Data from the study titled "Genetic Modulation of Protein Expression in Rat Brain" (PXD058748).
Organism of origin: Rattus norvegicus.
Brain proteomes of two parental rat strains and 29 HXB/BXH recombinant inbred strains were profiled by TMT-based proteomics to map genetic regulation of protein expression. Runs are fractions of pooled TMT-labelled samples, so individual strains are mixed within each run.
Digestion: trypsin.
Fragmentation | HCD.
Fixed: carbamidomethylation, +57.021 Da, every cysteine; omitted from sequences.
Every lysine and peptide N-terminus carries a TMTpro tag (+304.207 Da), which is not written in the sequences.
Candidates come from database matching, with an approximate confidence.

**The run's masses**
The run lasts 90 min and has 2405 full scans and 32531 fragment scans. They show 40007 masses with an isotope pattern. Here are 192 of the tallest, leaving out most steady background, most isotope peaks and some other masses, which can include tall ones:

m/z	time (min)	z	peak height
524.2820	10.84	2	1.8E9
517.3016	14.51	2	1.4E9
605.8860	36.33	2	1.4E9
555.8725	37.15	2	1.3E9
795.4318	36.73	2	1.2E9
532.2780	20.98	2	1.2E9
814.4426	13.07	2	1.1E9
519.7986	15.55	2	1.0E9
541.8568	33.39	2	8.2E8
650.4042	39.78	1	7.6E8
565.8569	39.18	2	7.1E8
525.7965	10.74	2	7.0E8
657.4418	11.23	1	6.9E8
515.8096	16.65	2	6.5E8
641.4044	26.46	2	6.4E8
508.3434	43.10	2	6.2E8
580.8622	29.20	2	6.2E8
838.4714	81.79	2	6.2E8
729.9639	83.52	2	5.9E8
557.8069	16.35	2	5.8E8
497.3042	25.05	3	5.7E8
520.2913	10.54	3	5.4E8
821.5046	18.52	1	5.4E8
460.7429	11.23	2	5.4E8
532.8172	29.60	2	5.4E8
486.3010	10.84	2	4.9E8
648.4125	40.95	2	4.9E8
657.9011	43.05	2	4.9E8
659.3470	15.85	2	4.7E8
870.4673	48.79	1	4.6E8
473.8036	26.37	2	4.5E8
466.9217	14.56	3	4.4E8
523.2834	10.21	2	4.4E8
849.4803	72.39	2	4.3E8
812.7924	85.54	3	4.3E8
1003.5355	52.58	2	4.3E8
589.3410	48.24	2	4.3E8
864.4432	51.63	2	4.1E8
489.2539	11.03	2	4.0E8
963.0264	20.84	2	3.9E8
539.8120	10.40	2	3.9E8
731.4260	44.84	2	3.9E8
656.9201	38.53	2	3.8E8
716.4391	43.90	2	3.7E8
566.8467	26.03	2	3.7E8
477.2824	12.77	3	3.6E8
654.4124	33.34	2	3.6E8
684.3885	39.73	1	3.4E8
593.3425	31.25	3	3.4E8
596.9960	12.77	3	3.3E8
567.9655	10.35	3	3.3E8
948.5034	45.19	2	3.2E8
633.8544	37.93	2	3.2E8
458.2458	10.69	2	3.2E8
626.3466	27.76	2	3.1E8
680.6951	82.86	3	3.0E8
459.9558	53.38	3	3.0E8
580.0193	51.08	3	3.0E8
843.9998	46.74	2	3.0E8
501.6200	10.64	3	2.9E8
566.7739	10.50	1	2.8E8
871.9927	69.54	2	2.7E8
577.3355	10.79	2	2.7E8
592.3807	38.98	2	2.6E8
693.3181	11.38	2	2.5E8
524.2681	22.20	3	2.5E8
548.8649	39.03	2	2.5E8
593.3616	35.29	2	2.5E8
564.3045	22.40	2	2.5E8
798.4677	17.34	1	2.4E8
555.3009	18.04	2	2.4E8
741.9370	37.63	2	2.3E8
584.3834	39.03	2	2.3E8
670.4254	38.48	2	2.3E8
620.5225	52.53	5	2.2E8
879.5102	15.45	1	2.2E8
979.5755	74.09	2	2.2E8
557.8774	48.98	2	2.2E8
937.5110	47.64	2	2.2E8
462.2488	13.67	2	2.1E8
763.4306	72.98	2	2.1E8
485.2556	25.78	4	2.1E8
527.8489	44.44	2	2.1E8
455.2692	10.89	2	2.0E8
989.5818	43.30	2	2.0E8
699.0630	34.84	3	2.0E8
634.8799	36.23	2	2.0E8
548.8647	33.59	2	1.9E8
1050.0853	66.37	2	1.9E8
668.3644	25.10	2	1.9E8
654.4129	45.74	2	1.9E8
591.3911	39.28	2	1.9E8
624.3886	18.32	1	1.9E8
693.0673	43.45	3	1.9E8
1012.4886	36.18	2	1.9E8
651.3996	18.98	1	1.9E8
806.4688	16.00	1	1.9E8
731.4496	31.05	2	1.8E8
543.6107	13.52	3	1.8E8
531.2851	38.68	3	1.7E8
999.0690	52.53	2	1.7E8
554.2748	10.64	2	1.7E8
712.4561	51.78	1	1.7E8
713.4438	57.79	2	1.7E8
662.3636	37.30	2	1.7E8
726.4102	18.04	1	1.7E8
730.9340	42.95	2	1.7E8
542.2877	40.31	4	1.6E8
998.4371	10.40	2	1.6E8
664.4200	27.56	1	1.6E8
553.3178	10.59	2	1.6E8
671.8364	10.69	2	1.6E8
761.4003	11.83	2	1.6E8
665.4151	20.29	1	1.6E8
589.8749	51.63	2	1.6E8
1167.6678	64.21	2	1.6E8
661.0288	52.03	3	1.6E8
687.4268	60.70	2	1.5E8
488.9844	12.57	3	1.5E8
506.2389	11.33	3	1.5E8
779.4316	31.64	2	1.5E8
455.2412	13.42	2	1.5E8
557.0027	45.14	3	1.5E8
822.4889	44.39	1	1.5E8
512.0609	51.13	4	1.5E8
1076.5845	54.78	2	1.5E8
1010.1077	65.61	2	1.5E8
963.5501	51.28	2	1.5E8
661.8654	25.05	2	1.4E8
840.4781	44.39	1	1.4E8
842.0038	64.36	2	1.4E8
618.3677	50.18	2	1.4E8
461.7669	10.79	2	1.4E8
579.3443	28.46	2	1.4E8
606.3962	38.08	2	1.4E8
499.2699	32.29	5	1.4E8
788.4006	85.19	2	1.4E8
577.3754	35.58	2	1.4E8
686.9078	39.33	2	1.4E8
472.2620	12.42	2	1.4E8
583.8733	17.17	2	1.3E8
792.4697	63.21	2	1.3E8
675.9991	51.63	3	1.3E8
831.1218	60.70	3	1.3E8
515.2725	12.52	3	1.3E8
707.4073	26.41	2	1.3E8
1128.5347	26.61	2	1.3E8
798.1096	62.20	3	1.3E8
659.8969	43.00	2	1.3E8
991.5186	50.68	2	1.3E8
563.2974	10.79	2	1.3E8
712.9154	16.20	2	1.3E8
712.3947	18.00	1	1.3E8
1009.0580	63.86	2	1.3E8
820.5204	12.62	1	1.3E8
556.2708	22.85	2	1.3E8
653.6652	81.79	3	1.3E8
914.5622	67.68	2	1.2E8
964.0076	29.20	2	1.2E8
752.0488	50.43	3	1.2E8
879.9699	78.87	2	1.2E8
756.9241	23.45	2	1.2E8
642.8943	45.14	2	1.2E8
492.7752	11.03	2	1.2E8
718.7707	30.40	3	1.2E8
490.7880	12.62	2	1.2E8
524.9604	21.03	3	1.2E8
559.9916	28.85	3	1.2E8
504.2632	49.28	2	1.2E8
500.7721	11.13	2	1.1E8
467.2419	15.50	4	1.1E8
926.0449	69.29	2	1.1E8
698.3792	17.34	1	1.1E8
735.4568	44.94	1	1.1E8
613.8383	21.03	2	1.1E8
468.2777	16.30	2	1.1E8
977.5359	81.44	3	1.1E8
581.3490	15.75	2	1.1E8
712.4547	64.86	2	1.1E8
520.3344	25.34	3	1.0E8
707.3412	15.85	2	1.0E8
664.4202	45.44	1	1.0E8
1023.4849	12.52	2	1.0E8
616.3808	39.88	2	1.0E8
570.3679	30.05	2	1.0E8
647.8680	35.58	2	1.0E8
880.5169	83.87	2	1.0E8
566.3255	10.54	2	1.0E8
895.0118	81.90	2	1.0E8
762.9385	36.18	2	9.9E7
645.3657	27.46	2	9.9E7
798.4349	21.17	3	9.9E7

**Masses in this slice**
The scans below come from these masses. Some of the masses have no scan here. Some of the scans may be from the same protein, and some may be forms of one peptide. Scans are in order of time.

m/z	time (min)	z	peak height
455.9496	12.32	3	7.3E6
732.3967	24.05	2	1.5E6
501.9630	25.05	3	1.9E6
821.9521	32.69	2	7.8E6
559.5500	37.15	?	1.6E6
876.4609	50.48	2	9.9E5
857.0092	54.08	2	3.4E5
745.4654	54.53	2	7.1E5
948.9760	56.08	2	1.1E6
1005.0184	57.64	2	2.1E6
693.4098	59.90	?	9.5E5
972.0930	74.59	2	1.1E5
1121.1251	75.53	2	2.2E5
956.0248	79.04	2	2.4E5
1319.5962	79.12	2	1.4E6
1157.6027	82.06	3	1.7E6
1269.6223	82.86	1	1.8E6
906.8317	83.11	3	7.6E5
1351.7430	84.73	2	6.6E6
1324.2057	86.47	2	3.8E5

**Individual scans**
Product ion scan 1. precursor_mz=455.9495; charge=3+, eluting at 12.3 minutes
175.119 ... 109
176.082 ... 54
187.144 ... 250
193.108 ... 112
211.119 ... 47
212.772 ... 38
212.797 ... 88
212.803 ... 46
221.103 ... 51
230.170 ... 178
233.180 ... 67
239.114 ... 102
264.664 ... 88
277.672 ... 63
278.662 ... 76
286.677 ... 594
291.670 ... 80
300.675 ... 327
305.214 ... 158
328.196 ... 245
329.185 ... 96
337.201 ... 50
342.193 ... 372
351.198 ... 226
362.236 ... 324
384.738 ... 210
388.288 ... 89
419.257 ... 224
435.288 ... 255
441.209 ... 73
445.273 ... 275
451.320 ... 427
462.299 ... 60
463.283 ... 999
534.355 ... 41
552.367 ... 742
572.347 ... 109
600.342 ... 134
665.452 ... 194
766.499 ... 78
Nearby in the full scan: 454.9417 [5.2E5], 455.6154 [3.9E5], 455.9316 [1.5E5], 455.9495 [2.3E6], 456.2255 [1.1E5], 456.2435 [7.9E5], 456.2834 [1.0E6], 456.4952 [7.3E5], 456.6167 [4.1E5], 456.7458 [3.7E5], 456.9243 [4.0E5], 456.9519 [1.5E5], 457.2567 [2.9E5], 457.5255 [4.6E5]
Interpreted peaks: b2 at 463.283, y2 at 552.367, y1 at 451.320, b4-H2O²⁺ at 342.193, b3²⁺ at 300.675, b1 at 362.236, b2-H2O at 445.273, a2 at 435.288, b4²⁺ at 351.198, y3 at 665.452, tag ion at 305.214, b3 at 600.342, a3 at 572.347, int. TH at 239.114, b3-H2O²⁺ at 291.670, y4 at 766.499, int. TH-H2O at 221.103, int. TH-CO at 211.119, y2-H2O at 534.355
Proposed peptides: {"GTHTLTK": 0.98}
From: Cystatin-C (Cst3, P14841)

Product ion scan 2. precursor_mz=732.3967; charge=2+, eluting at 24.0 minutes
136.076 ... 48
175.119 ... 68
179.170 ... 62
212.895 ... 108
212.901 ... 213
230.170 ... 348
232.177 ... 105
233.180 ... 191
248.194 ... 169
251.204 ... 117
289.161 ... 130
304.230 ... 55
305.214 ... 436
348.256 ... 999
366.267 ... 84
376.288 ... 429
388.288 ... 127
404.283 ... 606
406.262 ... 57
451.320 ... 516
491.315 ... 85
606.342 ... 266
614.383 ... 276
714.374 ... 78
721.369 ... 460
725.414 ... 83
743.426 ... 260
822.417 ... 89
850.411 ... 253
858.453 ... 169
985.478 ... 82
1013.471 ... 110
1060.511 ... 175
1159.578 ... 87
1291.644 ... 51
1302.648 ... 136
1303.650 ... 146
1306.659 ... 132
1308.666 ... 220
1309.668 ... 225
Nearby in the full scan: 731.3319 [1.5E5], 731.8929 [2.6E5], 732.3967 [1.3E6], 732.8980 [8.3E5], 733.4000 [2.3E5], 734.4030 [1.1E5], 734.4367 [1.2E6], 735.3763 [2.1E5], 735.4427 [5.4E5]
Interpreted peaks: b1 at 404.283, y1 at 451.320, b4 at 721.369, tag ion at 305.214, a1 at 376.288, y2 at 614.383, b3 at 606.342, y3 at 743.426, b5 at 850.411, y6 at 1060.511, y4 at 858.453, b6 at 1013.471, a5 at 822.417, b2 at 491.315, y3-H2O at 725.414, a6 at 985.478, imm Y at 136.076
Proposed peptides: {"VSDDEYK": 0.99}
From: Metal transporter (Cnnm3, D4ACK7)

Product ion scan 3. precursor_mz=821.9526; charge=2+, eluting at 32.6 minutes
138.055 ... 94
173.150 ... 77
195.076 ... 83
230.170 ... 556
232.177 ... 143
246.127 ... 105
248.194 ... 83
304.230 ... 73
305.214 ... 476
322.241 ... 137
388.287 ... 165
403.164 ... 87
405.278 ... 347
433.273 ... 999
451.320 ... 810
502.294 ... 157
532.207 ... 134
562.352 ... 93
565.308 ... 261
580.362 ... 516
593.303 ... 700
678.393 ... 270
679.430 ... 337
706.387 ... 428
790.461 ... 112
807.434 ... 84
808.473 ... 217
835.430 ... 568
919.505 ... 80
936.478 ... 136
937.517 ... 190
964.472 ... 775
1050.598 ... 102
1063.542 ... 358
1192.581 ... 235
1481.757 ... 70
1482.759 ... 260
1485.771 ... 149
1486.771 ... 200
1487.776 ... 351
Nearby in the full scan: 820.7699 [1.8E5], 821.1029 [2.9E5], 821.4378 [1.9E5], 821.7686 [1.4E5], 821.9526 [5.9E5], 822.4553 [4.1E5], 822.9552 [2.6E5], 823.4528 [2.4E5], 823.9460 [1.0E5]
Interpreted peaks: b1 at 433.273, y1 at 451.320, b5 at 964.472, b2 at 593.303, b4 at 835.430, y2 at 580.362, tag ion at 305.214, b3 at 706.387, b6 at 1063.542, a1 at 405.278, y3 at 679.430, a3 at 678.393, a2 at 565.308, b7 at 1192.581, y4 at 808.473, y5 at 937.517, a5 at 936.478, int. CIEE at 532.207, y4-H2O at 790.461, y6 at 1050.598, y2-H2O at 562.352, int. CIE at 403.164, a4 at 807.434, y5-H2O at 919.505
Proposed peptides: {"QCIEEVEK": 0.99}
From: Active breakpoint cluster region-related protein (Abr, A0A0G2JTR4)

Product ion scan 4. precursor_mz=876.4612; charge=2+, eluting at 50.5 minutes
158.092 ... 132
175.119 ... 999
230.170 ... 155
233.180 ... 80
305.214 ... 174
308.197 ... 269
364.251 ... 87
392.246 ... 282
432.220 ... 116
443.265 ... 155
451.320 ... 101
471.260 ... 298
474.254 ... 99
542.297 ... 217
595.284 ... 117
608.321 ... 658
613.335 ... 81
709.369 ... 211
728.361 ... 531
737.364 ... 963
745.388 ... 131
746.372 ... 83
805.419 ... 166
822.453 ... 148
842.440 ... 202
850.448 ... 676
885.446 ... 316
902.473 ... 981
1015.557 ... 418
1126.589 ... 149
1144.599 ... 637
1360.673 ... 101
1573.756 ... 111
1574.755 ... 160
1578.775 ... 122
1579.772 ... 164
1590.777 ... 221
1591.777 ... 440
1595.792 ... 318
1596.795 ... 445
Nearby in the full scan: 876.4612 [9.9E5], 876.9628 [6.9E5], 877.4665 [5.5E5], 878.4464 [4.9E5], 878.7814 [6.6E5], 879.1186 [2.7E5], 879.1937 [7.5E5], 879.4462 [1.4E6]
Interpreted peaks: y1 at 175.119, y8 at 902.473, b4 at 737.364, b5 at 850.448, b3 at 608.321, y10 at 1144.599, y9 at 1015.557, y8-NH3 at 885.446, int. PPLY at 471.260, b1 at 392.246, int. LPP at 308.197, int. PPLYA at 542.297, a4 at 709.369, tag ion at 305.214, y7 at 805.419, y10-H2O at 1126.589, a5 at 822.453, y1-NH3 at 158.092, y5 at 595.284, y4 at 432.220, y12 at 1360.673, a1 at 364.251, int. PPLYAA at 613.335
Proposed peptides: {"STDELPPLYAADR": 0.99}
From: Gastrin-releasing peptide (Grp, P24393)

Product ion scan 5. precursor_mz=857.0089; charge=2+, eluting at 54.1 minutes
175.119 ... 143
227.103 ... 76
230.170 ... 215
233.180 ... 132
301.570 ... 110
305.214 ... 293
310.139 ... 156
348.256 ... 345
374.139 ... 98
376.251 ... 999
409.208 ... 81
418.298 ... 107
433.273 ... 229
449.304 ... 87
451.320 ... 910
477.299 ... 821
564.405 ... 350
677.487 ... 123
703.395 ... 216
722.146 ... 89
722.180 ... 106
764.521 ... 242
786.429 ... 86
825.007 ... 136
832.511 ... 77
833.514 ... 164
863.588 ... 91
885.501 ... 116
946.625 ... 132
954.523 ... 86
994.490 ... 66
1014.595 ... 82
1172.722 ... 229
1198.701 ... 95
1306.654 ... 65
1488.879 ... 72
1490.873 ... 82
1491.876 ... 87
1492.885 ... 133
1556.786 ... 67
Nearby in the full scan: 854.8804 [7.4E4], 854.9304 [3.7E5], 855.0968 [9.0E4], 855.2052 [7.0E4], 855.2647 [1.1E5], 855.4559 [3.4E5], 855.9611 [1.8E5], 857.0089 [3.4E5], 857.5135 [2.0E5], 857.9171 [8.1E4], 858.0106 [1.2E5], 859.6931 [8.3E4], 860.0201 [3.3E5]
Interpreted peaks: b1 at 376.251, y1 at 451.320, b2 at 477.299, y2 at 564.405, a1 at 348.256, tag ion at 305.214, y4 at 764.521, y8-CH4SO at 1172.722, b4 at 703.395, p-CH4SO²⁺ at 825.007, y6-CH4SO at 946.625, y3 at 677.487, b6-CH4SO at 885.501, int. PEM[+15.9949] at 374.139, b9-CH4SO at 1198.701, y5 at 863.588, a2 at 449.304, b5-CH4SO at 786.429, int. PE at 227.103
Proposed peptides: {"ATPEM[+15.9949]VSLLK": 0.99}
From: Glutaryl-CoA dehydrogenase, mitochondrial (Gcdh, A6IY64)

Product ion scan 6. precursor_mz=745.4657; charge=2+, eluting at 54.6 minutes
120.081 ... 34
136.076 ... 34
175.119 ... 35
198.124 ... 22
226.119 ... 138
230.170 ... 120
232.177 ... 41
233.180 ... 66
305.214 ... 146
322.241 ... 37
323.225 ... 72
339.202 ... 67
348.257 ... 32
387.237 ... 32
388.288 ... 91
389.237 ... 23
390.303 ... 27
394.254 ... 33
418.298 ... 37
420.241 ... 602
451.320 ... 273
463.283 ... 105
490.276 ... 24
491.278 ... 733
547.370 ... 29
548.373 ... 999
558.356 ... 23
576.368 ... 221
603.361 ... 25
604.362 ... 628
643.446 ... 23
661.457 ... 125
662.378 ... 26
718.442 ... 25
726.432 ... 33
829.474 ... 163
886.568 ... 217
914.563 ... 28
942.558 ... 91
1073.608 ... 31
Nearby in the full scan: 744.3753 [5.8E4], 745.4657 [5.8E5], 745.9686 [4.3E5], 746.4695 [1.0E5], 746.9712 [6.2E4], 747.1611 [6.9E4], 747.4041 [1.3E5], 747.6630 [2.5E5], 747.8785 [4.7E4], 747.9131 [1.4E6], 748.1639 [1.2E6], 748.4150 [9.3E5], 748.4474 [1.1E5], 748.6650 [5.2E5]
Interpreted peaks: y2 at 548.373, b2 at 491.278, b3 at 604.362, b1 at 420.241, y1 at 451.320, a3 at 576.368, y5 at 886.568, b5 at 829.474, tag ion at 305.214, int. PQ at 226.119, y3 at 661.457, a2 at 463.283, b6 at 942.558, int. LPQ at 339.202, a6 at 914.563, y3-H2O at 643.446, int. PQ-CO at 198.124
Proposed peptides: {"DALPQLPK": 0.99}
From: TBC1 domain family member 7 (Tbc1d7, A6J751)

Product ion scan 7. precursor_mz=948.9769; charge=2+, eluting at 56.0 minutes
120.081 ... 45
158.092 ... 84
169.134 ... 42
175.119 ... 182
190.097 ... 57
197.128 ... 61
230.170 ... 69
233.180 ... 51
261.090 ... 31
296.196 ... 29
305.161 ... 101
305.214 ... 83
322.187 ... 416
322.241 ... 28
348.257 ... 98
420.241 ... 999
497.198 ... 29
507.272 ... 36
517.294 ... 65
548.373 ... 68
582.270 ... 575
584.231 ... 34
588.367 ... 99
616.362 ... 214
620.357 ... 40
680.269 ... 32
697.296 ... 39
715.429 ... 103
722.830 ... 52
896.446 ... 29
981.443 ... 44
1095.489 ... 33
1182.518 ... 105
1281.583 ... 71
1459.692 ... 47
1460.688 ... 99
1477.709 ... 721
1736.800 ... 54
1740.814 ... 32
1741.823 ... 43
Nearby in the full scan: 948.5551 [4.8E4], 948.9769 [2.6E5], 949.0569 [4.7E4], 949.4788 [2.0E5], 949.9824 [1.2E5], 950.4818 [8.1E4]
Interpreted peaks: b1 at 420.241, y13 at 1477.709, y4 at 582.270, y2 at 322.187, b3 at 616.362, y1 at 175.119, y10 at 1182.518, b4 at 715.429, y2-NH3 at 305.161, a3 at 588.367, y13-NH3 at 1460.688, y1-NH3 at 158.092, tag ion at 305.214, y11 at 1281.583, b2 at 517.294, int. PV at 197.128, y13-H2O at 1459.692, imm F at 120.081, y8 at 981.443, int. PV-CO at 169.134, y5 at 697.296, y9 at 1095.489, y5-NH3 at 680.269, int. ME at 261.090, int. PVV at 296.196
Proposed peptides: {"DPVVSNGNLDMEFR": 0.99}
From: Phospholipid transfer protein (Pltp, E9PSP1)

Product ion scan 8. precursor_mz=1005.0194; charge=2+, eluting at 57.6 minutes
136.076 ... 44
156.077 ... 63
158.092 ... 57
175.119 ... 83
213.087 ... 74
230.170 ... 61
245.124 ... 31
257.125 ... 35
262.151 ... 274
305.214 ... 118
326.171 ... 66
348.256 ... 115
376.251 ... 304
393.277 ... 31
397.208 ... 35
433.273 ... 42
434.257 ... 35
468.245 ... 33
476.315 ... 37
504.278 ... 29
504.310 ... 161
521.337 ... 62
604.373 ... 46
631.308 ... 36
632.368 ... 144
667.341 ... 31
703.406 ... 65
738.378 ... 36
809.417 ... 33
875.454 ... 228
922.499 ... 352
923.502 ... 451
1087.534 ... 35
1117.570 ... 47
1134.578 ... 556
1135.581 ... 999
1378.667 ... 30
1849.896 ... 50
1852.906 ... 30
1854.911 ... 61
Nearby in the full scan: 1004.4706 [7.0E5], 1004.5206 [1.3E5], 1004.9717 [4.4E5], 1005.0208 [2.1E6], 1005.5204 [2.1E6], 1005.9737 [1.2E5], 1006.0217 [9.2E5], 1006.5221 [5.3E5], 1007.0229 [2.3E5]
Interpreted peaks: y10 at 1134.578, y8 at 922.499, b1 at 376.251, y2 at 262.151, b6 at 875.454, b2 at 504.310, b3 at 632.368, tag ion at 305.214, a1 at 348.256, y1 at 175.119, int. DP at 213.087, int. PDL at 326.171, b4 at 703.406, y1-NH3 at 158.092, a3 at 604.373, imm Y at 136.076, a2 at 476.315, y6 at 738.378, int. PDLAAY at 631.308, int. QQ at 257.125, b8 at 1087.534, int. PDLA at 397.208, y7 at 809.417, int. PDLAA at 468.245, y2-NH3 at 245.124, y5 at 667.341, y4 at 504.278
Proposed peptides: {"AQQAGDPDLAAYLESR": 0.99}
From: Diacylglycerol kinase iota (Dgki, F1MAB7)

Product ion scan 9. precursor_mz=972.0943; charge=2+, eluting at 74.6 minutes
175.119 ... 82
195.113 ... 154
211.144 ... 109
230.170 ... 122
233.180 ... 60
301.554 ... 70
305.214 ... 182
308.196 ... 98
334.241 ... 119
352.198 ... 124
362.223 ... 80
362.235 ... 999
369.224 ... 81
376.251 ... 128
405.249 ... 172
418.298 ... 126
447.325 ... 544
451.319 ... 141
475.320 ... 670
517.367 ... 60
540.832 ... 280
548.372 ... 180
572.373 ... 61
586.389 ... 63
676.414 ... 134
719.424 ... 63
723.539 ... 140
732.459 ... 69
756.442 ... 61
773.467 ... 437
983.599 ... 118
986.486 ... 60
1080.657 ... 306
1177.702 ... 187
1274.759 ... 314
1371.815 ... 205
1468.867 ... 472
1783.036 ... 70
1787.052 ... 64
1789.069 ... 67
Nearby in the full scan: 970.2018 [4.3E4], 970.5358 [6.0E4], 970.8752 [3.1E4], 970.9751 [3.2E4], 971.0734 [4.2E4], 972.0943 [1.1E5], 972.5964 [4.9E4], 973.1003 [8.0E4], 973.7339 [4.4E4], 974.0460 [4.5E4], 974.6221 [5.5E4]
Interpreted peaks: b1 at 362.235, b2 at 475.320, a2 at 447.325, y14 at 1468.867, y7 at 773.467, y12 at 1274.759, y10 at 1080.657, y10²⁺ at 540.832, y13 at 1371.815, y11 at 1177.702, tag ion at 305.214, int. LPPP at 405.249, int. PP at 195.113, y6 at 676.414, y3-NH3 at 352.198, a1 at 334.241, y9 at 983.599, int. LP at 211.144, int. LPP at 308.196, y1 at 175.119, y3 at 369.224, b3 at 572.373, y7-NH3 at 756.442
Proposed peptides: {"GLPPPPPPLPPPLPPR": 0.99}
From: E3 ubiquitin-protein ligase (Dtx3, A0A0G2JYQ5)

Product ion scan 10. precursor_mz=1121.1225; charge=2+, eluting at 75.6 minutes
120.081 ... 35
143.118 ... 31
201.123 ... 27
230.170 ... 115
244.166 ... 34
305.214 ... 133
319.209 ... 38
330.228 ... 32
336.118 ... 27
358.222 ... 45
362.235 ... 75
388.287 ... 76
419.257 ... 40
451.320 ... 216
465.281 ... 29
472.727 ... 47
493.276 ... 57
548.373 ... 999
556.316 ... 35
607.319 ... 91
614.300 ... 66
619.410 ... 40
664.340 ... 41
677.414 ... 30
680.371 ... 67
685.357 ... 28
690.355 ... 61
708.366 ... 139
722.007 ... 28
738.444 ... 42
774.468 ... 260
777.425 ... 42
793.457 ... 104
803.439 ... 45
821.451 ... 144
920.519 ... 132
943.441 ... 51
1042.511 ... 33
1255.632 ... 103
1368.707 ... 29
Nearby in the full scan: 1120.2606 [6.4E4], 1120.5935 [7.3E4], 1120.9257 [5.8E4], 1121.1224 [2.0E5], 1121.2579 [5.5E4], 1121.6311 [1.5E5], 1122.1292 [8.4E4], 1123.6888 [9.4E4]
Interpreted peaks: y2 at 548.373, y4 at 774.468, y1 at 451.320, b5 at 821.451, b4 at 708.366, tag ion at 305.214, b6 at 920.519, a5 at 793.457, b9 at 1255.632, b3 at 607.319, b1 at 362.235, a4 at 680.371, b4-H2O at 690.355, b2 at 493.276, b5-H2O at 803.439, y3 at 677.414, b10 at 1368.707, a2 at 465.281, int. GYD at 336.118
Proposed peptides: {"GMNTLVGYDLVPEPK": 0.99}
From: Cytochrome c oxidase subunit 5A, mitochondrial (Cox5a, P11240)

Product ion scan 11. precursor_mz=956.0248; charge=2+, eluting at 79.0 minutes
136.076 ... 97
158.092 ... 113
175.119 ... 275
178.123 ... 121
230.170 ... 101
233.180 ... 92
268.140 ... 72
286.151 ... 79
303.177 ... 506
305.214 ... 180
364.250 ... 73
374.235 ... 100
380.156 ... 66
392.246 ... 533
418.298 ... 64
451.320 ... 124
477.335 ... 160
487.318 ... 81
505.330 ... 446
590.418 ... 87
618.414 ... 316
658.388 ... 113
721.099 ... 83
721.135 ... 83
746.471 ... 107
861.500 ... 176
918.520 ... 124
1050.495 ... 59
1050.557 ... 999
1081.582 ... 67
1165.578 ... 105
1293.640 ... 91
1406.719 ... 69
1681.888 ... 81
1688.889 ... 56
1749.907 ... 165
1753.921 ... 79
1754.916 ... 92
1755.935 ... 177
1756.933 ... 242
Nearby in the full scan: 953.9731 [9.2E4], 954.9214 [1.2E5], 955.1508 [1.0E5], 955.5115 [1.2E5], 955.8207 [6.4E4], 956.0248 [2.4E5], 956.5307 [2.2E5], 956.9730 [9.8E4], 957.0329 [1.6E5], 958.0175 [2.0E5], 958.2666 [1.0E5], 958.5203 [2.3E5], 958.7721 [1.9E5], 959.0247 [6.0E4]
Interpreted peaks: y9 at 1050.557, b1 at 392.246, y2 at 303.177, b2 at 505.330, b3 at 618.414, y1 at 175.119, tag ion at 305.214, b5 at 861.500, a2 at 477.335, b6 at 918.520, y5 at 658.388, y1-NH3 at 158.092, b4 at 746.471, y10 at 1165.578, imm Y at 136.076, y11 at 1293.640, a3 at 590.418, b2-H2O at 487.318, y2-NH3 at 286.151, a1 at 364.250, y12 at 1406.719, b7 at 1081.582
Proposed peptides: {"SLIQDGYTALLEQR": 0.99}
From: E3 ubiquitin-protein ligase TTC3 (Ttc3, D3ZSP7)

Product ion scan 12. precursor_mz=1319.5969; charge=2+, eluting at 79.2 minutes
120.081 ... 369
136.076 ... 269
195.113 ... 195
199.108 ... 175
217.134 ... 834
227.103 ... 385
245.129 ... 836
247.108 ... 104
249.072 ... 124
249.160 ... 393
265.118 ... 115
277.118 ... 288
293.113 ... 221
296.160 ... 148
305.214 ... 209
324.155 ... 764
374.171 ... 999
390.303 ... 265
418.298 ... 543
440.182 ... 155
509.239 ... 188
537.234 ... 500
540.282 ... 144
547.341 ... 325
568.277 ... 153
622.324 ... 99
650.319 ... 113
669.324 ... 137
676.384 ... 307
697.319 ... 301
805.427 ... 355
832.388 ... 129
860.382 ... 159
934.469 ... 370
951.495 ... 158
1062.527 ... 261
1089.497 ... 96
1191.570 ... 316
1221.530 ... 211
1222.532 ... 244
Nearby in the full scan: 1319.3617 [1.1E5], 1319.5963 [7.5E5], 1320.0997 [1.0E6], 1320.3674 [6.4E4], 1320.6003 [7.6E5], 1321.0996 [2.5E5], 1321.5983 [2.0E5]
Interpreted peaks: int. EPF at 374.171, int. PEP at 324.155, b1 at 418.298, int. PFEY at 537.234, b5 at 934.469, imm F at 120.081, b4 at 805.427, b2 at 547.341, b7 at 1191.570, b3 at 676.384, int. PPEPFE at 697.319, imm Y at 136.076, a1 at 390.303, b6 at 1062.527, y10 isotope at 1222.532, y10 at 1221.530, tag ion at 305.214, int. FEY at 440.182, int. PPEPF at 568.277, y2 at 249.072, int. PFEYI at 650.319
Proposed peptides: {"IEEEEQEPEPPEPFEYIDD": 0.99}
From: 26S proteasome non-ATPase regulatory subunit 1 (Psmd1, O88761)

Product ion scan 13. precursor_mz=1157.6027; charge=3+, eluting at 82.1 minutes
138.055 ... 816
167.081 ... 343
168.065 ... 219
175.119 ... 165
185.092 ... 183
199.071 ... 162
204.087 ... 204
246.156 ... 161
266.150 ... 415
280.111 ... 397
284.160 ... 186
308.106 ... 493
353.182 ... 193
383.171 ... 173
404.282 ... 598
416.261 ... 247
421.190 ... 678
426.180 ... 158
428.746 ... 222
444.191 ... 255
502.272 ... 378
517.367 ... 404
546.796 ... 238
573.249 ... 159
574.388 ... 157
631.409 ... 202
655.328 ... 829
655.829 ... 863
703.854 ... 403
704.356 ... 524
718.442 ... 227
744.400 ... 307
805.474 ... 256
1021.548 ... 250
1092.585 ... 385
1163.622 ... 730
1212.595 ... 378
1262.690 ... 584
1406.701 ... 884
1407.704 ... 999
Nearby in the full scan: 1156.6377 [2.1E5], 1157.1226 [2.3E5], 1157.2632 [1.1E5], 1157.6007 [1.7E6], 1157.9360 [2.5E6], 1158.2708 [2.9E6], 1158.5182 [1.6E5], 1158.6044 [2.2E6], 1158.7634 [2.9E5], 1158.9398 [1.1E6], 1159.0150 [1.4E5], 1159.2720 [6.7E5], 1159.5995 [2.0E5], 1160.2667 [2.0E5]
Interpreted peaks: y13 isotope at 1407.704, y13 at 1406.701, y12²⁺ isotope at 655.829, y12²⁺ at 655.328, b10 at 1163.622, int. CFL at 421.190, b1 at 404.282, b11 at 1262.690, y13²⁺ isotope at 704.356, int. CF at 308.106, int. VPS-H2O at 266.150, b2 at 517.367, y13²⁺ at 703.854, int. CF-CO at 280.111, b9 at 1092.585, y11 at 1212.595, int. PS-H2O at 167.081, y7 at 744.400, b6 at 805.474, int. PSVC at 444.191, b8 at 1021.548, y4 at 416.261, b5 at 718.442, b4 at 631.409, int. VPS at 284.160, int. PS at 185.092, y1 at 175.119, y2 at 246.156, b3 at 574.388
Proposed peptides: {"VLGGSSSEAAVPSVCFLVPPPNQEAQEAVAR": 0.99}
From: a variant or close relative of Plectin (Plec, P30427)

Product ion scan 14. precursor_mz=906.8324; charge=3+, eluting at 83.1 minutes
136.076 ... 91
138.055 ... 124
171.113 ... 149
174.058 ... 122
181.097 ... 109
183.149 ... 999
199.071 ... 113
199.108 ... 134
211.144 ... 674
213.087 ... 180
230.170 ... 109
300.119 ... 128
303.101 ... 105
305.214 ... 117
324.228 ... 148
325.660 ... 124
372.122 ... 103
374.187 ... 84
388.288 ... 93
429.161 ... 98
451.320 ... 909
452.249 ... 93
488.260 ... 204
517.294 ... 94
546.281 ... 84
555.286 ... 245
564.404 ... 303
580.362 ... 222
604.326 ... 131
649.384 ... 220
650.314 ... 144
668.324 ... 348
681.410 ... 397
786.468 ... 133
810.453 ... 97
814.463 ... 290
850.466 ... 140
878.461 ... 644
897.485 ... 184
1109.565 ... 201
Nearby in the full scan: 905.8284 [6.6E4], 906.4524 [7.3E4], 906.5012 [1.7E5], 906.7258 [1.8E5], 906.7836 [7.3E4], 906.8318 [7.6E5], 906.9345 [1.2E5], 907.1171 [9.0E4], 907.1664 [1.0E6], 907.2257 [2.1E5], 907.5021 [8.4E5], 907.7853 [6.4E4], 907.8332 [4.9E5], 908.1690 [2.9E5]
Interpreted peaks: int. PI-CO at 183.149, y1 at 451.320, int. PI at 211.144, b5 at 878.461, y3 at 681.410, b3 at 668.324, b5-CH4SO at 814.463, y7²⁺ at 555.286, y2 at 580.362, y7 at 1109.565, y5 at 897.485, int. PD at 213.087, int. PT-CO at 171.113, int. IPI at 324.228, b3-H2O at 650.314, a5 at 850.466, int. PT at 199.108, b3-CH4SO at 604.326, int. PDS at 300.119, tag ion at 305.214, int. PT-H2O at 181.097, int. PDSE at 429.161, y4 at 810.453, b2-CH4SO at 517.294, b1 at 452.249, y7-H2O²⁺ at 546.281
Proposed peptides: {"M[+15.9949]ESPIPILPLPTPDSETEK": 0.99}
From: Septin-5 (Septin5, Q9JJM9)

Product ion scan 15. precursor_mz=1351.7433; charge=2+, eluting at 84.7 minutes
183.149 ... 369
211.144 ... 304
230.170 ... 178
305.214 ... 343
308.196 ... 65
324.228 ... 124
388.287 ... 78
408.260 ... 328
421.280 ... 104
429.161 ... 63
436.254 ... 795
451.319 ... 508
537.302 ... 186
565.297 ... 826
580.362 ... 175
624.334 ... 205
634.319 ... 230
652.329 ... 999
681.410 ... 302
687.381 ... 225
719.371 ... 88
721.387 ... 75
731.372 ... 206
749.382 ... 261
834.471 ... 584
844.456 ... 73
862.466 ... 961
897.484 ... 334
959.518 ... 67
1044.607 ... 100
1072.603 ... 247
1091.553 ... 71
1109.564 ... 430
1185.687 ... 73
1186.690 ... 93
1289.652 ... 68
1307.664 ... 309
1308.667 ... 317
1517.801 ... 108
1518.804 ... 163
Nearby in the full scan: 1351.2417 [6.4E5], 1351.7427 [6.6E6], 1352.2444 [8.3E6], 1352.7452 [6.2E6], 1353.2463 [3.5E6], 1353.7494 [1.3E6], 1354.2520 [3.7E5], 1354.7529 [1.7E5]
Relative to scan 14, the neutral mass is about 16.00 Da lighter. Recurring here: scan 14's y1, y2, y3, y5 and y7. Shifted by that mass: that scan's b1 to 436.254, b3 to 652.329, b5 to 862.466.
Interpreted peaks: b3 at 652.329, b5 at 862.466, b2 at 565.297, b1 at 436.254, a5 at 834.471, y1 at 451.319, y7 at 1109.564, int. PI-CO at 183.149, tag ion at 305.214, y5 at 897.484, a1 at 408.260, y9 isotope at 1308.667, y9 at 1307.664, int. PI at 211.144, y3 at 681.410, b4 at 749.382, b7 at 1072.603, b3-H2O at 634.319, b4-H2O at 731.372, a3 at 624.334, a2 at 537.302, y2 at 580.362, y11 isotope at 1518.804, int. IPI at 324.228, y11 at 1517.801, int. PIPI at 421.280, a7 at 1044.607, b8 isotope at 1186.690, a4 at 721.387, b5-H2O at 844.456, b8 at 1185.687, y7-H2O at 1091.553, y9-H2O at 1289.652, b6 at 959.518, int. PIP at 308.196, int. PDSE at 429.161
Proposed peptides: {"MESPIPILPLPTPDSETEK": 0.99}
From: Septin-5 (Septin5, Q9JJM9)

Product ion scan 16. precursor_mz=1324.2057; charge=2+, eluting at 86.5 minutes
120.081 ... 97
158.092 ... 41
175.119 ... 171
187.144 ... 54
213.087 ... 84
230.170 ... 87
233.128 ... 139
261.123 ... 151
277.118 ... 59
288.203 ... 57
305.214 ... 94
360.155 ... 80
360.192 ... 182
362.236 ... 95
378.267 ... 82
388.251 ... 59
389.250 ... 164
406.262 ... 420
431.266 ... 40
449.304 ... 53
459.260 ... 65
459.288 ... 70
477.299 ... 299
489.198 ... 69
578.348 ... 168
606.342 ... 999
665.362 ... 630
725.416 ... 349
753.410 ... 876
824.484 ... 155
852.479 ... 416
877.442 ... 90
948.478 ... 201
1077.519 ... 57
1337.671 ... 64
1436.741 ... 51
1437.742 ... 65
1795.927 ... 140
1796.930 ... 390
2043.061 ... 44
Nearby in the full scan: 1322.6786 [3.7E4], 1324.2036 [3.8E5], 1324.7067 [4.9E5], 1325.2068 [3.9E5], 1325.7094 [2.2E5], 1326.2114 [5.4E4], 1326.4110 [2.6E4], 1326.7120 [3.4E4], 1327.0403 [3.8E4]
Interpreted peaks: b3 at 606.342, b4 at 753.410, y5 at 665.362, b1 at 406.262, b5 at 852.479, a4 at 725.416, b2 at 477.299, y8 at 948.478, int. VPY at 360.192, y1 at 175.119, a3 at 578.348, y3 at 389.250, a5 at 824.484, int. PY at 261.123, y15 at 1795.927, int. PY-CO at 233.128, imm F at 120.081, tag ion at 305.214, y7 at 877.442, int. PD at 213.087, a1 at 378.267, int. PDF at 360.155, b2-H2O at 459.288, int. PDFE at 489.198, y12 isotope at 1437.742, int. VPYV at 459.260, y11 at 1337.671, int. EF at 277.118, y2 at 288.203, y9 at 1077.519, a2 at 449.304, y12 at 1436.741, y1-NH3 at 158.092
Proposed peptides: {"TAEFVPYVVFIEAPDFETLR": 0.99}
From: MAGUK p55 subfamily member 2 (Mpp2, D3ZAA9)

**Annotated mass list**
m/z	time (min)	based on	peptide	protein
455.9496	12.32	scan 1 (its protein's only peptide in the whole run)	GTHTLTK	Cst3 (rests on one peptide)
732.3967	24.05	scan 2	VSDDEYK	Cnnm3
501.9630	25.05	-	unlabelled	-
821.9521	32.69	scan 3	QCIEEVEK	Abr
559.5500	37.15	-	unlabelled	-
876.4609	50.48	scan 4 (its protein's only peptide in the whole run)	STDELPPLYAADR	Grp (rests on one peptide)
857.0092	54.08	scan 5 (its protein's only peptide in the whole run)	ATPEM[+15.9949]VSLLK	Gcdh (rests on one peptide)
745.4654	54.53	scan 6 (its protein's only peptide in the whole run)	DALPQLPK	Tbc1d7 (rests on one peptide)
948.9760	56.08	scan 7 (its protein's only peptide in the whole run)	DPVVSNGNLDMEFR	Pltp (rests on one peptide)
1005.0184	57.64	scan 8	AQQAGDPDLAAYLESR	Dgki
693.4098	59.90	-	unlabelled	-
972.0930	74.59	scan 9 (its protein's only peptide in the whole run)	GLPPPPPPLPPPLPPR	Dtx3 (rests on one peptide)
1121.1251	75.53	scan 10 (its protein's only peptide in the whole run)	GMNTLVGYDLVPEPK	Cox5a (rests on one peptide)
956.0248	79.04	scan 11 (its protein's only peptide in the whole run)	SLIQDGYTALLEQR	Ttc3 (rests on one peptide)
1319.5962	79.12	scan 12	IEEEEQEPEPPEPFEYIDD	Psmd1
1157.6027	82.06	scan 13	VLGGSSSEAAVPSVCFLVPPPNQEAQEAVAR	a variant or close relative of Plec
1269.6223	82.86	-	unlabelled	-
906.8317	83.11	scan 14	M[+15.9949]ESPIPILPLPTPDSETEK	Septin5
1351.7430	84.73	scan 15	MESPIPILPLPTPDSETEK	Septin5
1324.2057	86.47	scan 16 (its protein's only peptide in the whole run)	TAEFVPYVVFIEAPDFETLR	Mpp2 (rests on one peptide)